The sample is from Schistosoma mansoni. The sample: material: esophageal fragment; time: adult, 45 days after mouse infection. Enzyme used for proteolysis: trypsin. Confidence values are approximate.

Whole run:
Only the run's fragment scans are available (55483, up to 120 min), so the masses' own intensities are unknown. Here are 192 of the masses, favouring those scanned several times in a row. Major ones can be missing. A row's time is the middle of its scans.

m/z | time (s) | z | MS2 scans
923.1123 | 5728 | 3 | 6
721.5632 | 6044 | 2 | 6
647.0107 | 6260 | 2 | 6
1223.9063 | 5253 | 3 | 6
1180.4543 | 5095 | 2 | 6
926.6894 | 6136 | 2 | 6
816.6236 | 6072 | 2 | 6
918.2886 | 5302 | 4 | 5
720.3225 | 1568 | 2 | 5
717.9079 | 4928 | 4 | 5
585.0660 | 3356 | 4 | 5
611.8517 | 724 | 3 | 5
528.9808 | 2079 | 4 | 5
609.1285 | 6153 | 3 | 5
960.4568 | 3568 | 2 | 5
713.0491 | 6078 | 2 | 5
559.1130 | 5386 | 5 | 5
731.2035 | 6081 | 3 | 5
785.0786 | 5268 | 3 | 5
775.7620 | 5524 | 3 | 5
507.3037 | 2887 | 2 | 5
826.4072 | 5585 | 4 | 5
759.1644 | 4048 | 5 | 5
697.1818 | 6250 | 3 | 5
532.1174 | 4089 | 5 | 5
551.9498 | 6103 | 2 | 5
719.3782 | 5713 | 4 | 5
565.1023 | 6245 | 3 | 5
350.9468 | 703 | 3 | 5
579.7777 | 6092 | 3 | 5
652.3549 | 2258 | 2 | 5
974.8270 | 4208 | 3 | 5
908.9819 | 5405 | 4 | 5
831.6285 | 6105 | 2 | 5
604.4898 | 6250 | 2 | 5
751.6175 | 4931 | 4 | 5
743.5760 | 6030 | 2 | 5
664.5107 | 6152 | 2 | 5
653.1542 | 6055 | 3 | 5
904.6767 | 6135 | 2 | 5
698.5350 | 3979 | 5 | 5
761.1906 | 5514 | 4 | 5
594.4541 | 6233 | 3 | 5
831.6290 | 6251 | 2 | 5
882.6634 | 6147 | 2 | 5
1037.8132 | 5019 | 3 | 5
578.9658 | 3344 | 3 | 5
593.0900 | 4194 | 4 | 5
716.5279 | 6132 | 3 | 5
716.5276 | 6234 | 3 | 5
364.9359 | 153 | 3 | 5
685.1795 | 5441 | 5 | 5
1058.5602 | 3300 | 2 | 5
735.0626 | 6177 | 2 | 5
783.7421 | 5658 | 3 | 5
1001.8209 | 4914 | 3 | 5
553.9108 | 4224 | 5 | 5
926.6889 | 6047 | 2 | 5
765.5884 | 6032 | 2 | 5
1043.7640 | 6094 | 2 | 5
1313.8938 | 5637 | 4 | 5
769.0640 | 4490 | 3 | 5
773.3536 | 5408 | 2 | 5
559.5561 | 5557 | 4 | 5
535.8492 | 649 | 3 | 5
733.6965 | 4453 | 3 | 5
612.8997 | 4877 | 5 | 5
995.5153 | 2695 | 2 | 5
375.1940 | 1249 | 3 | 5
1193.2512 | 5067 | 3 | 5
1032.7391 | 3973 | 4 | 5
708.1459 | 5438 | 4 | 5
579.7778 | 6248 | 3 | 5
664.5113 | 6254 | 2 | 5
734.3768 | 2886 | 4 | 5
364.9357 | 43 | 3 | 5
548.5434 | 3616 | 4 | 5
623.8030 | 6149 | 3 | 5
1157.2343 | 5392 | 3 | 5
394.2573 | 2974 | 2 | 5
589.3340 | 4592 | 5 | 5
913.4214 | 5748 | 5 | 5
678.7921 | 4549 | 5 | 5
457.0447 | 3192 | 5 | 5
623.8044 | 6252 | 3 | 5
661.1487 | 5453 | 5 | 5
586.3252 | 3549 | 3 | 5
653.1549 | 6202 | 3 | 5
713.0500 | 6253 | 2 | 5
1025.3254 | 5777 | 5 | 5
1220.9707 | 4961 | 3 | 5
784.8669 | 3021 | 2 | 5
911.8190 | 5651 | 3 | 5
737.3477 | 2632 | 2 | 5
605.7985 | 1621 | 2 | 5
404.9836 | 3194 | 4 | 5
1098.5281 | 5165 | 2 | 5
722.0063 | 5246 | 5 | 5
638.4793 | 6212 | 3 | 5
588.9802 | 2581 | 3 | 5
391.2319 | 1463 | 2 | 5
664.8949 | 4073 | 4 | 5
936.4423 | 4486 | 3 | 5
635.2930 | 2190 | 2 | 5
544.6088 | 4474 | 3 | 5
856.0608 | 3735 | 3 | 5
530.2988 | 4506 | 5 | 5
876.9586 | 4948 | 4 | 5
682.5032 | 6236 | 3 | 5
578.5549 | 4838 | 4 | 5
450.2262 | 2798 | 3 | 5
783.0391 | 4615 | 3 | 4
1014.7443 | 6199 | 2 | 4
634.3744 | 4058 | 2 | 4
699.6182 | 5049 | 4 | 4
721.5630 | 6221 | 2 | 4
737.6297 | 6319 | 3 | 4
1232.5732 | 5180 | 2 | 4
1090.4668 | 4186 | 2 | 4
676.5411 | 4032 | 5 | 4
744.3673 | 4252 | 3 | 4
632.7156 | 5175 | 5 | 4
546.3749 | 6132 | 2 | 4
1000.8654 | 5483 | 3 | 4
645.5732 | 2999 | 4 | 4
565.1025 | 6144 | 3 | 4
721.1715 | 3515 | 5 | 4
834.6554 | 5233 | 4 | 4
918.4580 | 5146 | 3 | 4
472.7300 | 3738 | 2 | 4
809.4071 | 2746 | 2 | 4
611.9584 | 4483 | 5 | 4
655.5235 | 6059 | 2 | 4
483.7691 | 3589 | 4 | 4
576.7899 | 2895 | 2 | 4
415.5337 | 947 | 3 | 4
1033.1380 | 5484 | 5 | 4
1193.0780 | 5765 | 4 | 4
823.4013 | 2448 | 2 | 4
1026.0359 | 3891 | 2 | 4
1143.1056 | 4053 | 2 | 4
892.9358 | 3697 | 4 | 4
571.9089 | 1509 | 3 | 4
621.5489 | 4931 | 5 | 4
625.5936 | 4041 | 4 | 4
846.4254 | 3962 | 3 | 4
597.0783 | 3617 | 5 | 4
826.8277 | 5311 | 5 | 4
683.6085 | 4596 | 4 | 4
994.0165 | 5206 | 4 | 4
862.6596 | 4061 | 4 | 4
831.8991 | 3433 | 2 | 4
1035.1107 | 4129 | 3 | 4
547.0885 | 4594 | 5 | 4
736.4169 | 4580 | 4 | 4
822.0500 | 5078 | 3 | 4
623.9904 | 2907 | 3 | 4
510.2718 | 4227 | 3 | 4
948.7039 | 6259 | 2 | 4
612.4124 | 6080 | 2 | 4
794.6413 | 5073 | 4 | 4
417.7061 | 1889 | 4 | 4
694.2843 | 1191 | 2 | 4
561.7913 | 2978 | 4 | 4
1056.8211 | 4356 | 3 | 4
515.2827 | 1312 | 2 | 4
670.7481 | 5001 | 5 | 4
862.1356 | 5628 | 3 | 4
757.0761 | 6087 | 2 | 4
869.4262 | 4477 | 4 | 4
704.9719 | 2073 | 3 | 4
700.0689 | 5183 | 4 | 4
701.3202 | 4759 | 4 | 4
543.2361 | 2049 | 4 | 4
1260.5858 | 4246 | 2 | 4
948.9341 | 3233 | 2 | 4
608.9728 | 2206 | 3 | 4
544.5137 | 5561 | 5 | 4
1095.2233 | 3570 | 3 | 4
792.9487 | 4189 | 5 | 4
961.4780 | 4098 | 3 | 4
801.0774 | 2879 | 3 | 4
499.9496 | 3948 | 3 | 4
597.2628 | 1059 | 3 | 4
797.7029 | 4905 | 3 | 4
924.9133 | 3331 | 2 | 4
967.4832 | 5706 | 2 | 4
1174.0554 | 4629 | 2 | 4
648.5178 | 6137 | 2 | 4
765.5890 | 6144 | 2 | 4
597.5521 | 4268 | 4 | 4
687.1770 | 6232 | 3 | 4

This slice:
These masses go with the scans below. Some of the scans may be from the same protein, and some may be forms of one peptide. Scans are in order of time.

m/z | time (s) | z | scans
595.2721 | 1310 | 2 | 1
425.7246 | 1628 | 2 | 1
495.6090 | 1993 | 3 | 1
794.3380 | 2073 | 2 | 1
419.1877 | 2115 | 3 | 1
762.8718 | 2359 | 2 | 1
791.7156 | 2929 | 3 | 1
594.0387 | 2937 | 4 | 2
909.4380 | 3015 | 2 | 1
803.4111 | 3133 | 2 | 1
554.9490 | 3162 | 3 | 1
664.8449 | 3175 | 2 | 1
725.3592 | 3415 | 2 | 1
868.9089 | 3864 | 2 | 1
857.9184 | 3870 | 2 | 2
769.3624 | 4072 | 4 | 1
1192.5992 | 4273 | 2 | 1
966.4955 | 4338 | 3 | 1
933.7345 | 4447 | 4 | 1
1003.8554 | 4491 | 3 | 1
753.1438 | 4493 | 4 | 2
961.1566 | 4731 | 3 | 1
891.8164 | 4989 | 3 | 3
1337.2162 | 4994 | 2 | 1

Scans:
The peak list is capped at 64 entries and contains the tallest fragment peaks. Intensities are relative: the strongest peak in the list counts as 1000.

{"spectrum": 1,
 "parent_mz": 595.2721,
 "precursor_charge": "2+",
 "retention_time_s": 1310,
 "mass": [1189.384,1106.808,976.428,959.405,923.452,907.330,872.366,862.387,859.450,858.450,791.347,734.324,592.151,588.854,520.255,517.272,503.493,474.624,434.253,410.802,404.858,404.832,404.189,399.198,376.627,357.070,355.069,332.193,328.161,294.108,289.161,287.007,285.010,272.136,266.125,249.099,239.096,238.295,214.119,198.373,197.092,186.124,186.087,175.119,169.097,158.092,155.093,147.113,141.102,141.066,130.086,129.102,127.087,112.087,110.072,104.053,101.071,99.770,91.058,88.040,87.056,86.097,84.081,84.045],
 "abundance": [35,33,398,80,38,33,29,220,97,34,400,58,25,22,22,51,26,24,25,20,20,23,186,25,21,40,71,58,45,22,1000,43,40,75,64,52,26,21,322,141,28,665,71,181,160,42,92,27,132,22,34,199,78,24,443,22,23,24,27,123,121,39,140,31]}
Annotated peaks: y1 +R (175.119), y2 +N (289.161), y3 +N[+0.9840] (404.189), y4 +I (517.272), y6 +GC[+57.0215] (734.324), y7 +G (791.347), y8 +A (862.387), y9 +N (976.428), b2 +NV (214.119), b3 +N (328.161), b4 +A (399.198), y1-NH3 (158.092), y2-NH3 (272.136), y9-NH3 (959.405), b2-NH3 (197.092), a1 (87.056), a2 (186.124), int. NA (186.087), L/I immonium (86.097), R-NH3 immonium (112.087)
Interpretation: NVNAGGC[+57.0215]IN[+0.9840]NR
Conf.: 0.99
Protein: Calpain (P27730)

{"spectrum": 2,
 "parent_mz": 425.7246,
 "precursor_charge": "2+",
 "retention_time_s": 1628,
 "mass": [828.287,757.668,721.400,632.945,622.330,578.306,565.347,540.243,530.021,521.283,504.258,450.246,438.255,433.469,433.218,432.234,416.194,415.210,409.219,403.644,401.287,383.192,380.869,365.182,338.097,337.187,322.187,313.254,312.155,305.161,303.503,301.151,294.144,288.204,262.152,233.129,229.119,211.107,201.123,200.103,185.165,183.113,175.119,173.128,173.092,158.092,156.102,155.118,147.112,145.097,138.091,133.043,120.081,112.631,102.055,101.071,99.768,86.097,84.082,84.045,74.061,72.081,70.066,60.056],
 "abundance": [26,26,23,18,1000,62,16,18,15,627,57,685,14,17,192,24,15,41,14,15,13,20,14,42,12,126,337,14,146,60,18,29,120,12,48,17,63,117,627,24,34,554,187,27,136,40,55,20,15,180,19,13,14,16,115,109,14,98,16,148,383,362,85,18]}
Annotated peaks: y1 +R (175.119), y2 +F (322.187), y3 +Q (450.246), y4 +A (521.283), y5 +T (622.330), y6 +V (721.400), b2 +EV (229.119), y1-NH3 (158.092), y2-NH3 (305.161), y3-H2O (432.234), y3-NH3 (433.218), y4-NH3 (504.258), b2-H2O (211.107), b3-H2O (312.155), b4-H2O (383.192), a1 (102.055), a2 (201.123), int. TA-CO (145.097), int. TA (173.092), int. AQ (200.103), int. TAQ (301.151), V immonium (72.081), T immonium (74.061), E-H2O immonium (84.045), Q immonium (101.071), F immonium (120.081)
Interpretation: EVTAQFR
Conf.: 0.99
Protein: Calpain (P27730)

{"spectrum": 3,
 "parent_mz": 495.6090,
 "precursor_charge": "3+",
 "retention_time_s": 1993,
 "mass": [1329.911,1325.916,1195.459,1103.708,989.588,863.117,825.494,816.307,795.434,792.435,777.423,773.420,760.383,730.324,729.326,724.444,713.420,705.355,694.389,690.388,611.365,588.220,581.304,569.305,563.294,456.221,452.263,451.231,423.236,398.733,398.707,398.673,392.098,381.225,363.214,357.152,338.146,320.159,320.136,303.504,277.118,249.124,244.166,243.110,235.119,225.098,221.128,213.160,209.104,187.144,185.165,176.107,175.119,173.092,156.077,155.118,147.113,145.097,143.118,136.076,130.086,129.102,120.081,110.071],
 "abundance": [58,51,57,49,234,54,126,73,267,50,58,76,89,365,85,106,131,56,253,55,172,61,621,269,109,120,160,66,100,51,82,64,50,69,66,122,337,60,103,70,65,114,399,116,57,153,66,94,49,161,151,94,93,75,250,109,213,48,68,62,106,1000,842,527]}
Annotated peaks: y1 +K (147.113), y2 +P (244.166), y3 +H (381.225), y4 +A (452.263), y5 +E (581.304), y6 +I (694.389), y7 +T (795.434), b6 (690.388), y1-H2O (129.102), y1-NH3 (130.086), y3-H2O (363.214), y5-H2O (563.294), y7-H2O (777.423), b7-H2O (773.420), int. EAH-H2O (320.136), int. TAF (320.159), int. EAH (338.146), int. IEAH (451.231), H immonium (110.071), F immonium (120.081)
Interpretation: LKTAFETIEAHPK
Conf.: 0.99
Protein: Calpain (P27730)

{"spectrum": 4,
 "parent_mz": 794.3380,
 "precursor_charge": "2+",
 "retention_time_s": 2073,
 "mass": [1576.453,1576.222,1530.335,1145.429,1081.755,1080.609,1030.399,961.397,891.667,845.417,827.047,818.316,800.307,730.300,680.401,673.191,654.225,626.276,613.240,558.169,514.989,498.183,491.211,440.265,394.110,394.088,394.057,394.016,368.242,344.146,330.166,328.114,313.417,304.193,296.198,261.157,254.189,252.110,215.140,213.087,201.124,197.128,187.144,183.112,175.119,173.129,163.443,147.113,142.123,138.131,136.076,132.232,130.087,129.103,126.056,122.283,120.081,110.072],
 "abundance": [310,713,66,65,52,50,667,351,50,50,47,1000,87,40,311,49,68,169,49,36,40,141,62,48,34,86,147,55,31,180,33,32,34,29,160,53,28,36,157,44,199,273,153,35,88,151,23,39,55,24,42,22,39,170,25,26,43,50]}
Annotated peaks: y1 +K (147.113), y2 +N (261.157), y4 +DD (491.211), y7 +PDD (818.316), y9 +PD (1030.399), y10 +D (1145.429), b2 +IT (215.140), y1-H2O (129.103), y1-NH3 (130.087), y7-H2O (800.307), b2-H2O (197.128), b3-H2O (296.198), a2 (187.144), int. DPD (328.114), int. TVE (330.166), int. VED (344.146), int. PDDDD (558.169)
Interpretation: ITVEDPDPDDDDNK
Conf.: 0.99
Protein: Calpain (P27730)

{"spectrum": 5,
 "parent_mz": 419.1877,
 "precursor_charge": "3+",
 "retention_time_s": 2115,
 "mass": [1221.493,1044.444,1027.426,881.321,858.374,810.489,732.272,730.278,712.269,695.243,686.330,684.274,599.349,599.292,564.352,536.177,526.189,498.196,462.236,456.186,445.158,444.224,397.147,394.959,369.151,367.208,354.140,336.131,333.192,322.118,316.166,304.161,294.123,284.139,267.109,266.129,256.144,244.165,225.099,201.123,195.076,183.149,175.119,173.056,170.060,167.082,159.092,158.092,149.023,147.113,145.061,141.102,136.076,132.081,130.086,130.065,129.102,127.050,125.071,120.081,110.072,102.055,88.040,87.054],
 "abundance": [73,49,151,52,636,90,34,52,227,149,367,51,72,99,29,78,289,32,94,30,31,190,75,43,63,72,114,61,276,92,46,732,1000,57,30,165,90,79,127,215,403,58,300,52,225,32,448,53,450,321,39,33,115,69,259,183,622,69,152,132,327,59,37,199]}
Annotated peaks: y1 +K (147.113), y2 +W (333.192), y3 +E (462.236), y4 +H (599.292), y5 +S (686.330), y7 +GD (858.374), y8 +W (1044.444), y1-H2O (129.102), y1-NH3 (130.086), y2-NH3 (316.166), y3-H2O (444.224), y8-NH3 (1027.426), b2-NH3 (195.076), a1 (87.054), int. SHE-H2O (336.131), int. SHE (354.140), int. GDSH (397.147), int. PWGD (456.186), D immonium (88.040), E immonium (102.055), H immonium (110.072), W immonium (159.092)
Interpretation: NPWGDSHEWK
Conf.: 0.99
Protein: Calpain (P27730)

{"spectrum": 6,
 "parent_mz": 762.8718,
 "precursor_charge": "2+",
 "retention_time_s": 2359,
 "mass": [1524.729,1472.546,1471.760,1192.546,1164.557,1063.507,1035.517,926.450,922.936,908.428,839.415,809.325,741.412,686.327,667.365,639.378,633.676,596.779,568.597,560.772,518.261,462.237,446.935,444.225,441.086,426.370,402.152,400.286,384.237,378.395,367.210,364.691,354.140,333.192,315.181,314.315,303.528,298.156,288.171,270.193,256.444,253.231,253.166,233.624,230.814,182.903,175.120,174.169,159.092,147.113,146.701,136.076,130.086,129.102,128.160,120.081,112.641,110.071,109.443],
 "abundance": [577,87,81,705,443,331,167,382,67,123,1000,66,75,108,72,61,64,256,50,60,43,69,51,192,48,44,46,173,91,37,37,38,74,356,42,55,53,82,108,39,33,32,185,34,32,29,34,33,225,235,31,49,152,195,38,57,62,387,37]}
Compared with scan 5, the neutral mass is about 269.19 Da heavier. The peaks in common include that scan's y1, y2, y3 and y5.
Annotated peaks: y1 +K (147.113), y2 +W (333.192), y3 +E (462.237), y5 +SH (686.327), b2 +LR (270.193), b3 +N (384.237), b5 +PW (667.365), b7 +GD (839.415), b8 +S (926.450), b9 +H (1063.507), b10 +E (1192.546), b10(2+) (596.779), y1-H2O (129.102), y1-NH3 (130.086), y2-H2O (315.181), y3-H2O (444.225), b2-NH3 (253.166), b3-NH3 (367.210), b8-H2O (908.428), a9 (1035.517), a10 (1164.557), p (1524.729), int. SHE (354.140), H immonium (110.071), W immonium (159.092)
Interpretation: LRNPWGDSHEWK
Conf.: 0.99
Protein: Calpain (P27730)

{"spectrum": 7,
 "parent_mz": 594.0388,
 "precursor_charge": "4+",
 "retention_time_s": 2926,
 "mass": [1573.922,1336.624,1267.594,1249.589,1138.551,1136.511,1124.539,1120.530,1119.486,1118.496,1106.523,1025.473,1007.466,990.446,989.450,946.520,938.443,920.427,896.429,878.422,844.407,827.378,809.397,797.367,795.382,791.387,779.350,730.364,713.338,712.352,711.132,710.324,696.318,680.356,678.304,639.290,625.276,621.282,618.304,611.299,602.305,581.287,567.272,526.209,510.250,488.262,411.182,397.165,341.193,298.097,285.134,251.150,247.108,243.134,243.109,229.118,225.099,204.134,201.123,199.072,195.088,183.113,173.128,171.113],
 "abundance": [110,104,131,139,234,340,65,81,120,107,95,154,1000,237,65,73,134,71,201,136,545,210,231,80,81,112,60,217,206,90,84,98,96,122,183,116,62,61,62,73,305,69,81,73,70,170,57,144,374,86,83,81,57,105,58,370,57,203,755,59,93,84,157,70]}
Annotated peaks: y2 +GK (204.134), y3 +H (341.193), y4 +F (488.262), y5 +N (602.305), y6 +Q (730.364), y7 +N (844.407), y8 +Y (1007.466), y9 +E (1136.511), y10 +L (1249.589), y11 +S (1336.624), b2 +VE (229.118), b5 +VC[+57.0215]H (625.276), b7 +LG (795.382), b10 +LES (1124.539), y6-NH3 (713.338), y7-NH3 (827.378), y8-NH3 (990.446), y9-H2O (1118.496), y9-NH3 (1119.486), b9-H2O(2+) (510.250), b10-H2O (1106.523), a2 (201.123), int. LG (171.113), int. HG (195.088), int. NQ (243.109), int. LE (243.134), int. HL (251.150), int. FH (285.134), int. C[+57.0215]H (298.097), int. VC[+57.0215]H (397.165), int. C[+57.0215]HL (411.182), int. EVC[+57.0215]H (526.209)
Interpretation: VEVC[+57.0215]HLGLESLEYNQNFHGK
Conf.: 0.99
Protein: Calpain (P27730)

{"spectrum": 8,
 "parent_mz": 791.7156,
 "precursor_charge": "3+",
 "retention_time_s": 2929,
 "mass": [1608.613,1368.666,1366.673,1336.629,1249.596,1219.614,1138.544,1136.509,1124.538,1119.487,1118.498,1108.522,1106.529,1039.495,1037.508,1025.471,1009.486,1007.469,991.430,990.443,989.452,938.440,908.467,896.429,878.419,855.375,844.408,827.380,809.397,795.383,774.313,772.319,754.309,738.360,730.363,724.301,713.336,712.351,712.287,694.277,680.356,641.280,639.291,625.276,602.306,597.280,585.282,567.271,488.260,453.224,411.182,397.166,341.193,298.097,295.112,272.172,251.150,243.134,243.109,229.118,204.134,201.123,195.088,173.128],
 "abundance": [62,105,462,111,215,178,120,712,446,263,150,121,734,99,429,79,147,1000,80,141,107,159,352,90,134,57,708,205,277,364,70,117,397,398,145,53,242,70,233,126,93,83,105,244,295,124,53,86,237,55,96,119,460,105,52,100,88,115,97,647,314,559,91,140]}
Same neutral mass as scan 7, at another charge and at about the same time. Recurring here: scan 7's y4, y5, y6, y7, y8, y9, y10 and y11.
Annotated peaks: y2 +GK (204.134), y3 +H (341.193), y4 +F (488.260), y5 +N (602.306), y6 +Q (730.363), y7 +N (844.408), y8 +Y (1007.469), y9 +E (1136.509), y10 +L (1249.596), y11 +S (1336.629), b2 +VE (229.118), b5 +VC[+57.0215]H (625.276), b6 +L (738.360), b7 +G (795.383), b8 +L (908.467), b9 +E (1037.508), b10 +S (1124.538), b12 +LE (1366.673), y5-NH3 (585.282), y6-NH3 (713.336), y7-NH3 (827.380), y8-NH3 (990.443), y9-H2O (1118.498), y9-NH3 (1119.487), b10-H2O (1106.529), b11-H2O (1219.614), a2 (201.123), a5 (597.280), int. HG (195.088), int. NQ (243.109), int. LE (243.134), int. HL (251.150), int. C[+57.0215]H (298.097), int. VC[+57.0215]H (397.166), int. C[+57.0215]HL (411.182)
Interpretation: VEVC[+57.0215]HLGLESLEYNQNFHGK
Conf.: 0.99
Protein: Calpain (P27730)

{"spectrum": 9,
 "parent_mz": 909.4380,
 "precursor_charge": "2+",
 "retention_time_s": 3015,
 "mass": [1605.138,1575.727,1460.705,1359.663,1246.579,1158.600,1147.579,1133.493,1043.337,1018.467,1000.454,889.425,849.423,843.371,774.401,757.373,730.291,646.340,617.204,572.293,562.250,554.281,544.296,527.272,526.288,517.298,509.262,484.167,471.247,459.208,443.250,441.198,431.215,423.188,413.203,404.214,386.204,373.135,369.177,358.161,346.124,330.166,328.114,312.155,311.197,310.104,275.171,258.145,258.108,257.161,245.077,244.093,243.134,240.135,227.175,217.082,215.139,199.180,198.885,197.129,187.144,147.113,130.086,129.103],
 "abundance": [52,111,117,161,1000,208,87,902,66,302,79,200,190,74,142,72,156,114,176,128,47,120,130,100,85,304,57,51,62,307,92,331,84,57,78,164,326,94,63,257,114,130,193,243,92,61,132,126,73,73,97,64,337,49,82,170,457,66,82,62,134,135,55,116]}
Annotated peaks: y1 +K (147.113), y2 +Q (275.171), y3 +E (404.214), y4 +I (517.298), y5 +E (646.340), y6 +Q (774.401), y7 +D (889.425), y8 +E (1018.467), y9 +D (1133.493), y10 +L (1246.579), y11 +L (1359.663), y12 +T (1460.705), y13 +D (1575.727), b2 +LE (243.134), b3 +D (358.161), b4 +T (459.208), b5 +L (572.293), y1-H2O (129.103), y1-NH3 (130.086), y2-H2O (257.161), y2-NH3 (258.145), y3-H2O (386.204), y6-NH3 (757.373), y8-H2O (1000.454), b4-H2O (441.198), b5-H2O (554.281), a2 (215.139), a3 (330.166), a4 (431.215), a5 (544.296), int. LL-CO (199.180), int. DT (217.082), int. LL (227.175), int. DQ (244.093), int. ED (245.077), int. QE (258.108), int. EDT-H2O (328.114), int. EDT (346.124), int. EDQ (373.135), int. DTLL (443.250), int. LLDE (471.247)
Interpretation: LEDTLLDEDQEIEQK
Conf.: 0.99
Protein: Calpain (P27730)

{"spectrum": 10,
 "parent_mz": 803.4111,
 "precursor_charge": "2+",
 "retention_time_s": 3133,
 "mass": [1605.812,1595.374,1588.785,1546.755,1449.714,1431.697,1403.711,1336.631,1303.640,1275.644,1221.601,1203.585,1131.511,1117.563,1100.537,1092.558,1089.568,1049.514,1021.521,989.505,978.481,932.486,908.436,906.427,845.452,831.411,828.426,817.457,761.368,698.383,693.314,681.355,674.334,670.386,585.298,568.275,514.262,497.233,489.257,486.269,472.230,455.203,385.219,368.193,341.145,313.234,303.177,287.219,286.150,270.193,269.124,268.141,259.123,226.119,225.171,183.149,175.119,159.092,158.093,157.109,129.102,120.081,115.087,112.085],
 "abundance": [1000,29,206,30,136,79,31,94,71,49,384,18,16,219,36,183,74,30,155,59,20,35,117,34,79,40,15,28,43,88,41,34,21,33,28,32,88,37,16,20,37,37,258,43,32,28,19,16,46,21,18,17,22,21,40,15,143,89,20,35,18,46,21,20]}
Annotated peaks: y1 +R (175.119), y2 +Q (303.177), y3 +W (489.257), y5 +GQ (674.334), y6 +S (761.368), y7 +F (908.436), y8 +I (1021.521), y9 +A (1092.558), y10 +E (1221.601), y11 +D (1336.631), y12 +L (1449.714), b2 +RL (270.193), b3 +D (385.219), b4 +E (514.262), b5 +A (585.298), b6 +I (698.383), b7 +F (845.452), b8 +S (932.486), b9 +G (989.505), b10 +Q (1117.563), b11 +W (1303.640), b12 +Q (1431.697), y1-H2O (157.109), y1-NH3 (158.093), y2-NH3 (286.150), y3-NH3 (472.230), y10-H2O (1203.585), b3-NH3 (368.193), b4-NH3 (497.233), b5-NH3 (568.275), b6-NH3 (681.355), b7-NH3 (828.426), b10-NH3 (1100.537), a4 (486.269), a6 (670.386), a7 (817.457), a10 (1089.568), a11 (1275.644), a12 (1403.711), p (1605.812), R-NH3 immonium (112.085), F immonium (120.081), W immonium (159.092)
Interpretation: RLDEAIFSGQWQR
Conf.: 0.99
Protein: Calpain (P27730)

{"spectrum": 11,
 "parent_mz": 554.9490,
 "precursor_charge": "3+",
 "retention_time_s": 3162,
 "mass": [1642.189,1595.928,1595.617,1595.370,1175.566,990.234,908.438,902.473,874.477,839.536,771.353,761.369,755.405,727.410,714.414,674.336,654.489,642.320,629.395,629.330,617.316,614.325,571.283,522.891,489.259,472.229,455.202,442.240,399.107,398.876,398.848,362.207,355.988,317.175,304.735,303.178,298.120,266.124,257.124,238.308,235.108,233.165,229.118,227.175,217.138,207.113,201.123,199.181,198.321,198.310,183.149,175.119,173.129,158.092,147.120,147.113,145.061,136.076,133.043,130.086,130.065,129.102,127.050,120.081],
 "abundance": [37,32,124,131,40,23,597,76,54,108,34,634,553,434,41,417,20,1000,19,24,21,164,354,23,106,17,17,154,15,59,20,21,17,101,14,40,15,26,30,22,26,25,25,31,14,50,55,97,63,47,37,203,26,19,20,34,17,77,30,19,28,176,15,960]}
Relative to scan 10, the neutral mass is about 57.02 Da heavier. The peaks in common include that scan's y1, y2, y3, y5, y6 and y7. Shifted by that mass: scan 10's b3 to 442.240, b4 to 571.283, b5 to 642.320, b6 to 755.405, b7 to 902.473.
Annotated peaks: y1 +R (175.119), y2 +Q (303.178), y3 +W (489.259), y4 +Q (617.316), y5 +G (674.336), y6 +S (761.369), y7 +F (908.438), b3 +[+57.0215]-RLD (442.240), b4 +E (571.283), b5 +A (642.320), b6 +I (755.405), b7 +F (902.473), y1-NH3 (158.092), y3-NH3 (472.229), a5 (614.325), a6 (727.410), a7 (874.477), int. SG-H2O (127.050), int. SG (145.061), int. LD-CO (201.123), int. FS-CO (207.113), int. LD (229.118), int. FS (235.108), F immonium (120.081)
Interpretation: [+57.0215]-RLDEAIFSGQWQR
Conf.: 0.70
Protein: Calpain (P27730), if the peptide is right

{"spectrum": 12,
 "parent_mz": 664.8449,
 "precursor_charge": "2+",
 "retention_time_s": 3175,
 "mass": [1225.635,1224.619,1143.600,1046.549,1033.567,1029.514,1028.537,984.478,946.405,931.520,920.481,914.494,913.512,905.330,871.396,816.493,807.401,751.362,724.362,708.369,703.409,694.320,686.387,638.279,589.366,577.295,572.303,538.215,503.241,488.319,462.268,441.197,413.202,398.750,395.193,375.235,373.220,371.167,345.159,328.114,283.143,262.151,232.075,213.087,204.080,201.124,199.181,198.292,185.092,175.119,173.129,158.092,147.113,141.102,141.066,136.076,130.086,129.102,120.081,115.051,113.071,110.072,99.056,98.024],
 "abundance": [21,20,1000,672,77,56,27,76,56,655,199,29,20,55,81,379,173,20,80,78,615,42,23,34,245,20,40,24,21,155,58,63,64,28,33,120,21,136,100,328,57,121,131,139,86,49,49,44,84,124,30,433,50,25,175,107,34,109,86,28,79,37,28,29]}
Annotated peaks: y1 +R (175.119), y2 +S (262.151), y3 +L (375.235), y4 +L (488.319), y5 +T (589.366), y6 +N (703.409), y7 +L (816.493), y8 +D (931.520), y9 +D (1046.549), y10 +P (1143.600), y10(2+) (572.303), b3 +NAP (283.143), y6-NH3 (686.387), y8-H2O (913.512), y8-NH3 (914.494), y9-H2O (1028.537), y9-NH3 (1029.514), a2 (158.092), int. LS-CO (173.129), int. PD-CO (185.092), int. LS (201.124), int. PD (213.087), int. PDD (328.114), int. PDDL (441.197)
Interpretation: NAPDDLNTLLSR
Conf.: 0.99
Protein: Calpain (P27730)

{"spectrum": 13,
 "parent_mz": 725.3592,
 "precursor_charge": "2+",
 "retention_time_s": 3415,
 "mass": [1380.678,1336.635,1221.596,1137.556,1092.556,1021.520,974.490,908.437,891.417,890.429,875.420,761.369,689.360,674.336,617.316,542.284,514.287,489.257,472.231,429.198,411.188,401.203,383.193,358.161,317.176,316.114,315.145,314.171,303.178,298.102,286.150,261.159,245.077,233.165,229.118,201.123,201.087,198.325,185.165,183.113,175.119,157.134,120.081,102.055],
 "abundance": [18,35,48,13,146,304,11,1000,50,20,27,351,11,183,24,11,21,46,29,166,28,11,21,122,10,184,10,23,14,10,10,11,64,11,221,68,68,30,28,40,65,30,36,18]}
Against scan 10, the neutral mass is about 156.10 Da lighter. Shared peaks include that scan's y3, y5, y6, y7, y8, y9, y10 and y11. Moved by the same mass: scan 10's b3 to 229.118 (b2 here), b4 to 358.161 (b3 here), b5 to 429.198 (b4 here), b6 to 542.284 (b5 here).
Annotated peaks: y1 +R (175.119), y2 +Q (303.178), y3 +W (489.257), y4 +Q (617.316), y5 +G (674.336), y6 +S (761.369), y7 +F (908.437), y8 +I (1021.520), y9 +A (1092.556), y10 +E (1221.596), y11 +D (1336.635), b2 +LD (229.118), b3 +E (358.161), b4 +A (429.198), b5 +I (542.284), y2-NH3 (286.150), y3-NH3 (472.231), y7-H2O (890.429), y7-NH3 (891.417), b4-H2O (411.188), a2 (201.123), a4 (401.203), a5 (514.287), int. EA (201.087), int. IF-CO (233.165), int. DE (245.077), int. IF (261.159), int. DEA-H2O (298.102), int. EAI (314.171), int. QW (315.145), int. DEA (316.114), E immonium (102.055), F immonium (120.081)
Interpretation: LDEAIFSGQWQR
Conf.: 0.99
Protein: Calpain (P27730)

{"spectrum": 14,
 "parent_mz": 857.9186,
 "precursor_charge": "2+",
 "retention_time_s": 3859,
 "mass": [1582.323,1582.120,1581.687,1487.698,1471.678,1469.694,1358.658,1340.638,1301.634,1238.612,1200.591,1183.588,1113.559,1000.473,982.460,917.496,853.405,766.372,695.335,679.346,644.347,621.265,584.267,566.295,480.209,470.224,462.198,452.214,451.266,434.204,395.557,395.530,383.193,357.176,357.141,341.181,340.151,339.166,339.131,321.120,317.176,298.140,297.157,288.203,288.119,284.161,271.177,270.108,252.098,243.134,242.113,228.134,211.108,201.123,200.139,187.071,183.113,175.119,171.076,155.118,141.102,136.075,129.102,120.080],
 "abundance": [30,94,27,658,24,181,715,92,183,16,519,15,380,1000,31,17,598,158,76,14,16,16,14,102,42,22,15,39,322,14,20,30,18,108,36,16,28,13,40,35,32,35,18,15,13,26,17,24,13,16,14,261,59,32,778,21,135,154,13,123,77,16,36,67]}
Annotated peaks: y1 +R (175.119), y2 +L (288.203), y3 +Y (451.266), y4 +D (566.295), y5 +E (695.335), y6 +A (766.372), y7 +S (853.405), y8 +F (1000.473), y9 +L (1113.559), y10 +S (1200.591), y11 +T (1301.634), y12 +G (1358.658), y13 +E (1487.698), b2 +NI (228.134), b3 +E (357.176), y2-NH3 (271.177), y8-H2O (982.460), y12-H2O (1340.638), y13-H2O (1469.694), b2-NH3 (211.108), b3-H2O (339.166), b3-NH3 (340.151), b6-H2O (584.267), a2 (200.139), int. SL-H2O (183.113), int. EG (187.071), int. SL (201.123), int. IE (243.134), int. EGT-H2O (270.108), int. EGT (288.119), F immonium (120.080), Y immonium (136.075)
Interpretation: NIEGTSLFSAEDYLR
Conf.: 0.99
Protein: Calpain (P27730)

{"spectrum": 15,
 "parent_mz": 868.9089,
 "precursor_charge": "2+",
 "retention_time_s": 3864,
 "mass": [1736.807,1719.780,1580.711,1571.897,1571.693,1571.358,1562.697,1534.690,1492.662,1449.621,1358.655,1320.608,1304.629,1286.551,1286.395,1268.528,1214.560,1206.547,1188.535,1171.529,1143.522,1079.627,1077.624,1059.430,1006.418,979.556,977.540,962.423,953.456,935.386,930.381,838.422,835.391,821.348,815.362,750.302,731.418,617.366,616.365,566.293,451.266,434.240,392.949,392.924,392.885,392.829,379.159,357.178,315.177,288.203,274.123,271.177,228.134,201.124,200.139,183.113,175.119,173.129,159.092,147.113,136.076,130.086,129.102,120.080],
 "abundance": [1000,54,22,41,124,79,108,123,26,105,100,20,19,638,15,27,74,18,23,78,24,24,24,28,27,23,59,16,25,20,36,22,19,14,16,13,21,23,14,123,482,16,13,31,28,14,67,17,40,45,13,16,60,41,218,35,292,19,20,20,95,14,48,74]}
Annotated peaks: y1 +R (175.119), y2 +L (288.203), y3 +Y (451.266), y4 +D (566.293), y12 (1358.655), b2 +NI (228.134), b3 +E[+21.9819] (379.159), b11 (1171.529), b12 +D (1286.551), b13 +Y (1449.621), b14 +L (1562.697), y2-NH3 (271.177), y3-NH3 (434.240), y7-H2O (835.391), y13-NH3 (1492.662), a2 (200.139), a11 (1143.522), p (1736.807), int. SL-CO (173.129), int. SL-H2O (183.113), int. SL (201.124), F immonium (120.080), Y immonium (136.076)
Interpretation: NIEGTSLFSAEDYLR + a sodium ion in place of a proton (+21.982 Da) (site open)
Conf.: 0.40
Protein: Calpain (P27730), if the peptide is right

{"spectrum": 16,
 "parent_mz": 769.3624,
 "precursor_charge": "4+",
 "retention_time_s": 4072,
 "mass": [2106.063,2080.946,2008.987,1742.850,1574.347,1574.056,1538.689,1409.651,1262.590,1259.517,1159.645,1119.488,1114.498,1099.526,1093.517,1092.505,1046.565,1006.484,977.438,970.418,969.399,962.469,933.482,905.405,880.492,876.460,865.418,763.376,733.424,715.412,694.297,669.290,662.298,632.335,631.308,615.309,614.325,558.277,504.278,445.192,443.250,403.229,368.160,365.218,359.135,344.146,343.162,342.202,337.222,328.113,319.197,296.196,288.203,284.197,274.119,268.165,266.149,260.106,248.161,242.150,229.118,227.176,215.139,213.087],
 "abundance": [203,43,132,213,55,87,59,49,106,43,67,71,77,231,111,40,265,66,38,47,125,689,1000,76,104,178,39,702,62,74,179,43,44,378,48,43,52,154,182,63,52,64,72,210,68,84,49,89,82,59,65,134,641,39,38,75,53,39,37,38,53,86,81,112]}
Annotated peaks: y2 +IR (288.203), y3 +D (403.229), y4 +T (504.278), y5 +Q (632.335), y6 +M (763.376), y7 +L (876.460), y8 +G (933.482), y9 +I (1046.565), y10 +L (1159.645), b2 +IT (215.139), b4 +VE (443.250), b5 +D (558.277), y5-H2O (614.325), y5-NH3 (615.309), b3-H2O (296.196), int. DP (213.087), int. LI (227.176), int. VE (229.118), int. MQ (260.106), int. LIG (284.197), int. DPD (328.113), int. VED (344.146), int. TVED (445.192)
Interpretation: ITVEDPDPDDDDNKC[+57.0215]SVLIGLMQTDIR
Conf.: 0.90
Protein: Calpain (P27730)

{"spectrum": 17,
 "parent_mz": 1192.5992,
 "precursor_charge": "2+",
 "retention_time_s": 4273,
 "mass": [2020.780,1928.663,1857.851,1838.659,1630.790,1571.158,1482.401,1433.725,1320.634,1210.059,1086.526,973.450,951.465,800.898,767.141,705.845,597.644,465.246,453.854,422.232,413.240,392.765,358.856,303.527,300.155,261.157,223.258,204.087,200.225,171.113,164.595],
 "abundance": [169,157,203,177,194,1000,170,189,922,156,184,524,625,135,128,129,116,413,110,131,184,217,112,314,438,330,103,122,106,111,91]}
Annotated peaks: y2 +NK (261.157), y4 +GF (465.246), y8 (951.465), y14 (1630.790), b2 +LG (171.113), b3 +E (300.155), b4 +L (413.240), b12 (1320.634), b13 +I (1433.725)
Interpretation: LGELLNNSTLQDIPNFQGFNK with a sodium ion in place of a proton (+21.982 Da); the site is not settled
Conf.: 0.40
Protein: Calpain (P27730), if the peptide is right

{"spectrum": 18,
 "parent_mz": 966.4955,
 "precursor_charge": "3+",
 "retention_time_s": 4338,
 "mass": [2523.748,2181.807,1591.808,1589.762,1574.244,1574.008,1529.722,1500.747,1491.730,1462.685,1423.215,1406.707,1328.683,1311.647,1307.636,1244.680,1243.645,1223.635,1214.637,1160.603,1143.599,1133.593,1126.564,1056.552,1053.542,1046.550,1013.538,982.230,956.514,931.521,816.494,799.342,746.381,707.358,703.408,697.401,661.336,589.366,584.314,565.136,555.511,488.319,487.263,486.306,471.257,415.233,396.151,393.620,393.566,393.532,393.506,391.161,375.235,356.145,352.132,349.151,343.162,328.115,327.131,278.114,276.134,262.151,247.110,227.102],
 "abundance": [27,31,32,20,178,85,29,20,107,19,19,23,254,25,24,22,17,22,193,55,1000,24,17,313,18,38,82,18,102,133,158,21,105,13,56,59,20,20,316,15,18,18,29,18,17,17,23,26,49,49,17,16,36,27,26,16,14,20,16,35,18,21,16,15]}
Relative to scan 12, the neutral mass is about 1568.79 Da heavier. Shared peaks include scan 12's y3, y4, y5, y6, y7, y8, y9 and y10.
Annotated peaks: y2 +SR (262.151), y3 +L (375.235), y4 +L (488.319), y5 +T (589.366), y6 +N (703.408), y7 +L (816.494), y8 +D (931.521), y9 +D (1046.550), y10 +P (1143.599), y11 +A (1214.637), y12 +N (1328.683), y13 +Y (1491.730), b5 (471.257), b7 +FQ (746.381), b9 +PI (956.514), b10 +G (1013.538), b11 +F (1160.603), b12 +M[+15.9949] (1307.636), b13 +V (1406.707), y10-NH3 (1126.564), y12-NH3 (1311.647), b12-CH4SO (1243.645), int. M[+15.9949]V (247.110), int. FQ (276.134), int. YN (278.114), int. PDD (328.115), int. DLN (343.162), int. YNA (349.151), int. GFM[+15.9949] (352.132), int. DFQ (391.161), int. PIGF (415.233), int. PIGFM[+15.9949]V (661.336)
Interpretation: KVGADFQPIGFM[+15.9949]VYNAPDDLNTLLSR
Conf.: 0.90
Protein: Calpain (P27730)

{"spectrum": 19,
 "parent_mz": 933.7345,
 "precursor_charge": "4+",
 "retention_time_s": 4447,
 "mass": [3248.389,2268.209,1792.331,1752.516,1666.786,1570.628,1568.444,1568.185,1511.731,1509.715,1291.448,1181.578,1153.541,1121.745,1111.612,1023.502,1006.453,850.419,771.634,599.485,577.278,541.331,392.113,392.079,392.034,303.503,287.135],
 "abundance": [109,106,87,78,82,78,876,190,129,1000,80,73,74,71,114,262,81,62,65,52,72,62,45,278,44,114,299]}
Annotated peaks: y4 (577.278), y8 (1023.502), b3 +TNA (287.135), b11 (1111.612)
Interpretation: TNAINAVKLGELLNNSTLQDIPNFQGFNKELC[+57.0215]R
Conf.: 0.60
Protein: Calpain (P27730), if the peptide is right

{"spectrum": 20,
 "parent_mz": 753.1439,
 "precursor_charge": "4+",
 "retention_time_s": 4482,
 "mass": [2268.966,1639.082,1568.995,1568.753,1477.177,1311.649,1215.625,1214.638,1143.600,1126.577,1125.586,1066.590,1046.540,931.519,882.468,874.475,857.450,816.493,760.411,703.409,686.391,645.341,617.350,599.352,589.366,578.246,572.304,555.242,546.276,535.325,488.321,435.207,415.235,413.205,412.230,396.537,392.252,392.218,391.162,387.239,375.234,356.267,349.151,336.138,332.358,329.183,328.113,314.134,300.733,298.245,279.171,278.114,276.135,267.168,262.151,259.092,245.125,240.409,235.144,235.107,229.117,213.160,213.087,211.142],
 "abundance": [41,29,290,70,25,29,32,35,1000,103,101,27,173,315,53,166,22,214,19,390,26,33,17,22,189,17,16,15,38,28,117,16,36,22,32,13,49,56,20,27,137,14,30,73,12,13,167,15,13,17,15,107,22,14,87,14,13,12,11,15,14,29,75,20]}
Compared with scan 12, this peptide measures about 1680.87 Da heavier. The peaks in common include scan 12's y4, y5, y6, y7, y8, y9, y10 and y10(2+).
Annotated peaks: y2 +SR (262.151), y3 +L (375.234), y4 +L (488.321), y5 +T (589.366), y6 +N (703.409), y7 +L (816.493), y8 +D (931.519), y9 +D (1046.540), y10 +P (1143.600), y10(2+) (572.304), y11 +A (1214.638), b3 +KKV (356.267), b6 +GAD (599.352), b8 +FQ (874.475), y2-NH3 (245.125), y10-H2O (1125.586), y10-NH3 (1126.577), y12-NH3 (1311.649), b8-NH3 (857.450), int. PD (213.087), int. DL (229.117), int. FQ (276.135), int. YN (278.114), int. PDD (328.113), int. LNT (329.183), int. GFM (336.138), int. YNA (349.151), int. DFQ (391.162), int. PIGF (415.235), int. GFMV (435.207), int. PIGFM (546.276), int. PDDLN (555.242), int. PIGFMV (645.341)
Interpretation: KKVGADFQPIGFMVYNAPDDLNTLLSR
Conf.: 0.99
Protein: Calpain (P27730)

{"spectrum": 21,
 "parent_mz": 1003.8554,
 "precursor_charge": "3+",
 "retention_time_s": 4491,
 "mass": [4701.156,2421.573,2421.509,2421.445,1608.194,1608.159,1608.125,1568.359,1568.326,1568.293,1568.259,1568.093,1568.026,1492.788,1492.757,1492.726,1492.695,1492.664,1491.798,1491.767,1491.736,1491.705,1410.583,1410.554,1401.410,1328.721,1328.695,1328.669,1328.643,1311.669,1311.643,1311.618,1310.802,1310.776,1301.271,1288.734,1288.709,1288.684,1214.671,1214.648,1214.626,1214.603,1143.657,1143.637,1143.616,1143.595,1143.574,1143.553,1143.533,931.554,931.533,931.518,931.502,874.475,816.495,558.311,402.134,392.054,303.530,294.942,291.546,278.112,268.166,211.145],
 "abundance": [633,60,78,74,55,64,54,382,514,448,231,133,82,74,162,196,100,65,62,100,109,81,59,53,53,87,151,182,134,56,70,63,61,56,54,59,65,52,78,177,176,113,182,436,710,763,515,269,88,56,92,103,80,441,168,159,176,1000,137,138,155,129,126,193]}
The same neutral mass as scan 20, in a different charge state and at about the same time. Recurring here: scan 20's b8, y7, y8, y10 and y11.
Annotated peaks: y7 (816.495), y8 +D (931.518), y10 +PD (1143.595), y11 +A (1214.648), y12 +N (1328.669), y13 +Y (1491.736), b8 (874.475), b12 (1288.709), y12-NH3 (1311.643)
Interpretation: KKVGADFQPIGFMVYNAPDDLNTLLSR
Conf.: 0.90
Protein: Calpain (P27730)

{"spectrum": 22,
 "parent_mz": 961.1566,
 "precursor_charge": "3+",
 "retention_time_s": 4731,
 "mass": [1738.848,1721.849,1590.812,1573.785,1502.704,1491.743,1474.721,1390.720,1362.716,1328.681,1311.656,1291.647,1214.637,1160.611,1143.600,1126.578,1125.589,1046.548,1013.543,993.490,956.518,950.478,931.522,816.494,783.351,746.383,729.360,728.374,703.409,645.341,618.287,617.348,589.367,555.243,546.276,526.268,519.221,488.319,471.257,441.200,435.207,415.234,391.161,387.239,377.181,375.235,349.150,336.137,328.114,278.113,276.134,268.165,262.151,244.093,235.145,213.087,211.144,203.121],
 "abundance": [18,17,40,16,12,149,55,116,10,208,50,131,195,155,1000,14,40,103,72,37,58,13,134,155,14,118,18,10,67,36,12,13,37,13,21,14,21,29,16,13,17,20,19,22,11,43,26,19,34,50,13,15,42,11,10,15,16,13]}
Compared with scan 18, this peptide measures about 16.02 Da lighter. The peaks in common include scan 18's y6, y7, y8, y9, y10, y11, y12 and y13. Moved by the same mass: scan 18's b12 to 1291.647, b13 to 1390.720.
Annotated peaks: y2 +SR (262.151), y3 +L (375.235), y4 +L (488.319), y5 +T (589.367), y6 +N (703.409), y7 +L (816.494), y8 +D (931.522), y9 +D (1046.548), y10 +P (1143.600), y11 +A (1214.637), y12 +N (1328.681), y13 +Y (1491.743), y14 +V (1590.812), y15 +M (1721.849), b5 (471.257), b7 +FQ (746.383), b9 +PI (956.518), b10 +G (1013.543), b11 +F (1160.611), b12 +M (1291.647), b13 +V (1390.720), b16 +YNA (1738.848), y10-H2O (1125.589), y10-NH3 (1126.578), y12-NH3 (1311.656), y13-NH3 (1474.721), y14-NH3 (1573.785), b2-NH3 (211.144), b3-NH3 (268.165), b7-H2O (728.374), b7-NH3 (729.360), a13 (1362.716), int. PD (213.087), int. GAD (244.093), int. FQ (276.134), int. YN (278.113), int. PDD (328.114), int. GFM (336.137), int. YNA (349.150), int. VYN (377.181), int. DFQ (391.161), int. PIGF (415.234), int. GFMV (435.207), int. PDDL (441.200), int. PIGFM (546.276), int. PDDLN (555.243), int. PIGFMV (645.341)
Interpretation: KVGADFQPIGFMVYNAPDDLNTLLSR
Conf.: 0.99
Protein: Calpain (P27730)

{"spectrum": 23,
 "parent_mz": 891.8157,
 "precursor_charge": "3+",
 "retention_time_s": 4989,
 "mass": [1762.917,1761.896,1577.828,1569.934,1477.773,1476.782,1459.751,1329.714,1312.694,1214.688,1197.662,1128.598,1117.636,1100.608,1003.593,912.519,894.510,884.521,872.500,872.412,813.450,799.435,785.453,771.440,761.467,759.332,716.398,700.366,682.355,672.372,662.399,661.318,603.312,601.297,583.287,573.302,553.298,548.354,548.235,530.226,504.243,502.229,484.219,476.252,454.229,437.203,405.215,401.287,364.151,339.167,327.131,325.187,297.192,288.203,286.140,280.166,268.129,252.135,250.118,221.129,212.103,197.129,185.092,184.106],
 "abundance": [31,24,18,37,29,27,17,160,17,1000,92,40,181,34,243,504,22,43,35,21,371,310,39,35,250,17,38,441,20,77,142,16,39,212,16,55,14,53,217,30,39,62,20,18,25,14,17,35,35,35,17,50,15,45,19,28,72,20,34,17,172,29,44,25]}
Annotated peaks: y2 +LR (288.203), y3 +I (401.287), y4 +F (548.354), y5 +N (662.399), y6 +V (761.467), y8 +IE (1003.593), y9 +N (1117.636), y10 +P (1214.688), y11 +D (1329.714), y12 +F (1476.782), y13 +T (1577.828), b2 +VP (197.129), b6 (601.297), b7 +V (700.366), b8 +V (799.435), b9 +I (912.519), b14 (1459.751), y7-H2O (872.500), y9-NH3 (1100.608), y11-NH3 (1312.694), b6-H2O (583.287), b7-H2O (682.355), b9-H2O (894.510), a6 (573.302), a7 (672.372), a8 (771.440), a9 (884.521), int. PN-CO (184.106), int. PS (185.092), int. PN (212.103), int. PPG (252.135), int. PST-H2O (268.129), int. PST (286.140), int. PNI (325.187), int. DPN (327.131), int. PPGS (339.167), int. TFD (364.151), int. PNIE (454.229), int. PPGSY (502.229), int. PGSYV (504.243), int. PSTFD (548.235), int. PNIEV (553.298), int. PGSYVV (603.312), y12 iso1 (1477.773)
Interpretation: VPPGSYVVIPSTFDPNIEVNFILR
Conf.: 0.99
Protein: Calpain (P27730)

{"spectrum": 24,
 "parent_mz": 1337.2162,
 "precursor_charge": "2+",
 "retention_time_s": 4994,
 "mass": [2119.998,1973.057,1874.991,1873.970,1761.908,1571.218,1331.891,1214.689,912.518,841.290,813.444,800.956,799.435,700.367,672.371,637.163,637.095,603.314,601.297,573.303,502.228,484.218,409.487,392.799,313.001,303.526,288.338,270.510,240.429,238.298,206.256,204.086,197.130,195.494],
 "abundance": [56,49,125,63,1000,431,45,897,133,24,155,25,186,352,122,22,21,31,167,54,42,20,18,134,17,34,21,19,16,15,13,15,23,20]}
The same neutral mass as scan 23, in a different charge state and at about the same time. Shared peaks include that scan's b2, b6, b7, b8, b9 and y10.
Annotated peaks: y10 (1214.689), y15 (1761.908), y16 +I (1874.991), b2 +VP (197.130), b6 (601.297), b7 +V (700.367), b8 +V (799.435), b9 +I (912.518), a6 (573.303), a7 (672.371), int. PPGSY (502.228), int. PGSYVV (603.314)
Interpretation: VPPGSYVVIPSTFDPNIEVNFILR
Conf.: 0.90
Protein: Calpain (P27730)

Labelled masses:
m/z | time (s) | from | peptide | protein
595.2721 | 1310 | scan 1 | NVNAGGC[+57.0215]IN[+0.9840]NR | Calpain (P27730)
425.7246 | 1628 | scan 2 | EVTAQFR | Calpain (P27730)
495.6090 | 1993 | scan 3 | LKTAFETIEAHPK | Calpain (P27730)
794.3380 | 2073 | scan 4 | ITVEDPDPDDDDNK | Calpain (P27730)
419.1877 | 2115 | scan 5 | NPWGDSHEWK | Calpain (P27730)
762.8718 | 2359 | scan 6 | LRNPWGDSHEWK | Calpain (P27730)
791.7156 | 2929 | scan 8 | VEVC[+57.0215]HLGLESLEYNQNFHGK | Calpain (P27730)
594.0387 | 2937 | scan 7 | VEVC[+57.0215]HLGLESLEYNQNFHGK | Calpain (P27730)
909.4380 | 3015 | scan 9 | LEDTLLDEDQEIEQK | Calpain (P27730)
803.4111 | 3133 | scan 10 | RLDEAIFSGQWQR | Calpain (P27730)
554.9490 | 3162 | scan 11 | [+57.0215]-RLDEAIFSGQWQR (uncertain) | Calpain (P27730), if the peptide is right
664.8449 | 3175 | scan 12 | NAPDDLNTLLSR | Calpain (P27730)
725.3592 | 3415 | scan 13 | LDEAIFSGQWQR | Calpain (P27730)
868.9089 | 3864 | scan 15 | NIEGTSLFSAEDYLR, carrying a sodium ion in place of a proton (+21.982 Da) at an undetermined site (only a guess) | Calpain (P27730), if the peptide is right
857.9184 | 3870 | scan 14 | NIEGTSLFSAEDYLR | Calpain (P27730)
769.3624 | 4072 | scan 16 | ITVEDPDPDDDDNKC[+57.0215]SVLIGLMQTDIR | Calpain (P27730)
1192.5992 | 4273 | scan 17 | LGELLNNSTLQDIPNFQGFNK with a sodium ion in place of a proton (+21.982 Da) (unlocalised) (only a guess) | Calpain (P27730), if the peptide is right
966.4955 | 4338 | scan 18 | KVGADFQPIGFM[+15.9949]VYNAPDDLNTLLSR | Calpain (P27730)
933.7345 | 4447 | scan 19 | TNAINAVKLGELLNNSTLQDIPNFQGFNKELC[+57.0215]R (uncertain) | Calpain (P27730), if the peptide is right
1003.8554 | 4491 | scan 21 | KKVGADFQPIGFMVYNAPDDLNTLLSR | Calpain (P27730)
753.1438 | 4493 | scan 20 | KKVGADFQPIGFMVYNAPDDLNTLLSR | Calpain (P27730)
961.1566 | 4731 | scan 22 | KVGADFQPIGFMVYNAPDDLNTLLSR | Calpain (P27730)
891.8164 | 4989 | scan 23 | VPPGSYVVIPSTFDPNIEVNFILR | Calpain (P27730)
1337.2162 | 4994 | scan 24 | VPPGSYVVIPSTFDPNIEVNFILR | Calpain (P27730)

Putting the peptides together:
- Scans 1, 2, 3, 4, 5, 6, 7, 8, 9, 10, 12, 13, 14, 16, 18, 20, 21, 22, 23 and 24: 16 peptides of Calpain (P27730). These scans cover residues 335-346, 391-410, 412-435, 446-499, 518-548, 579-593 and 726-753 of its 758 residues. Scans 11, 15, 17 and 19 may belong here too.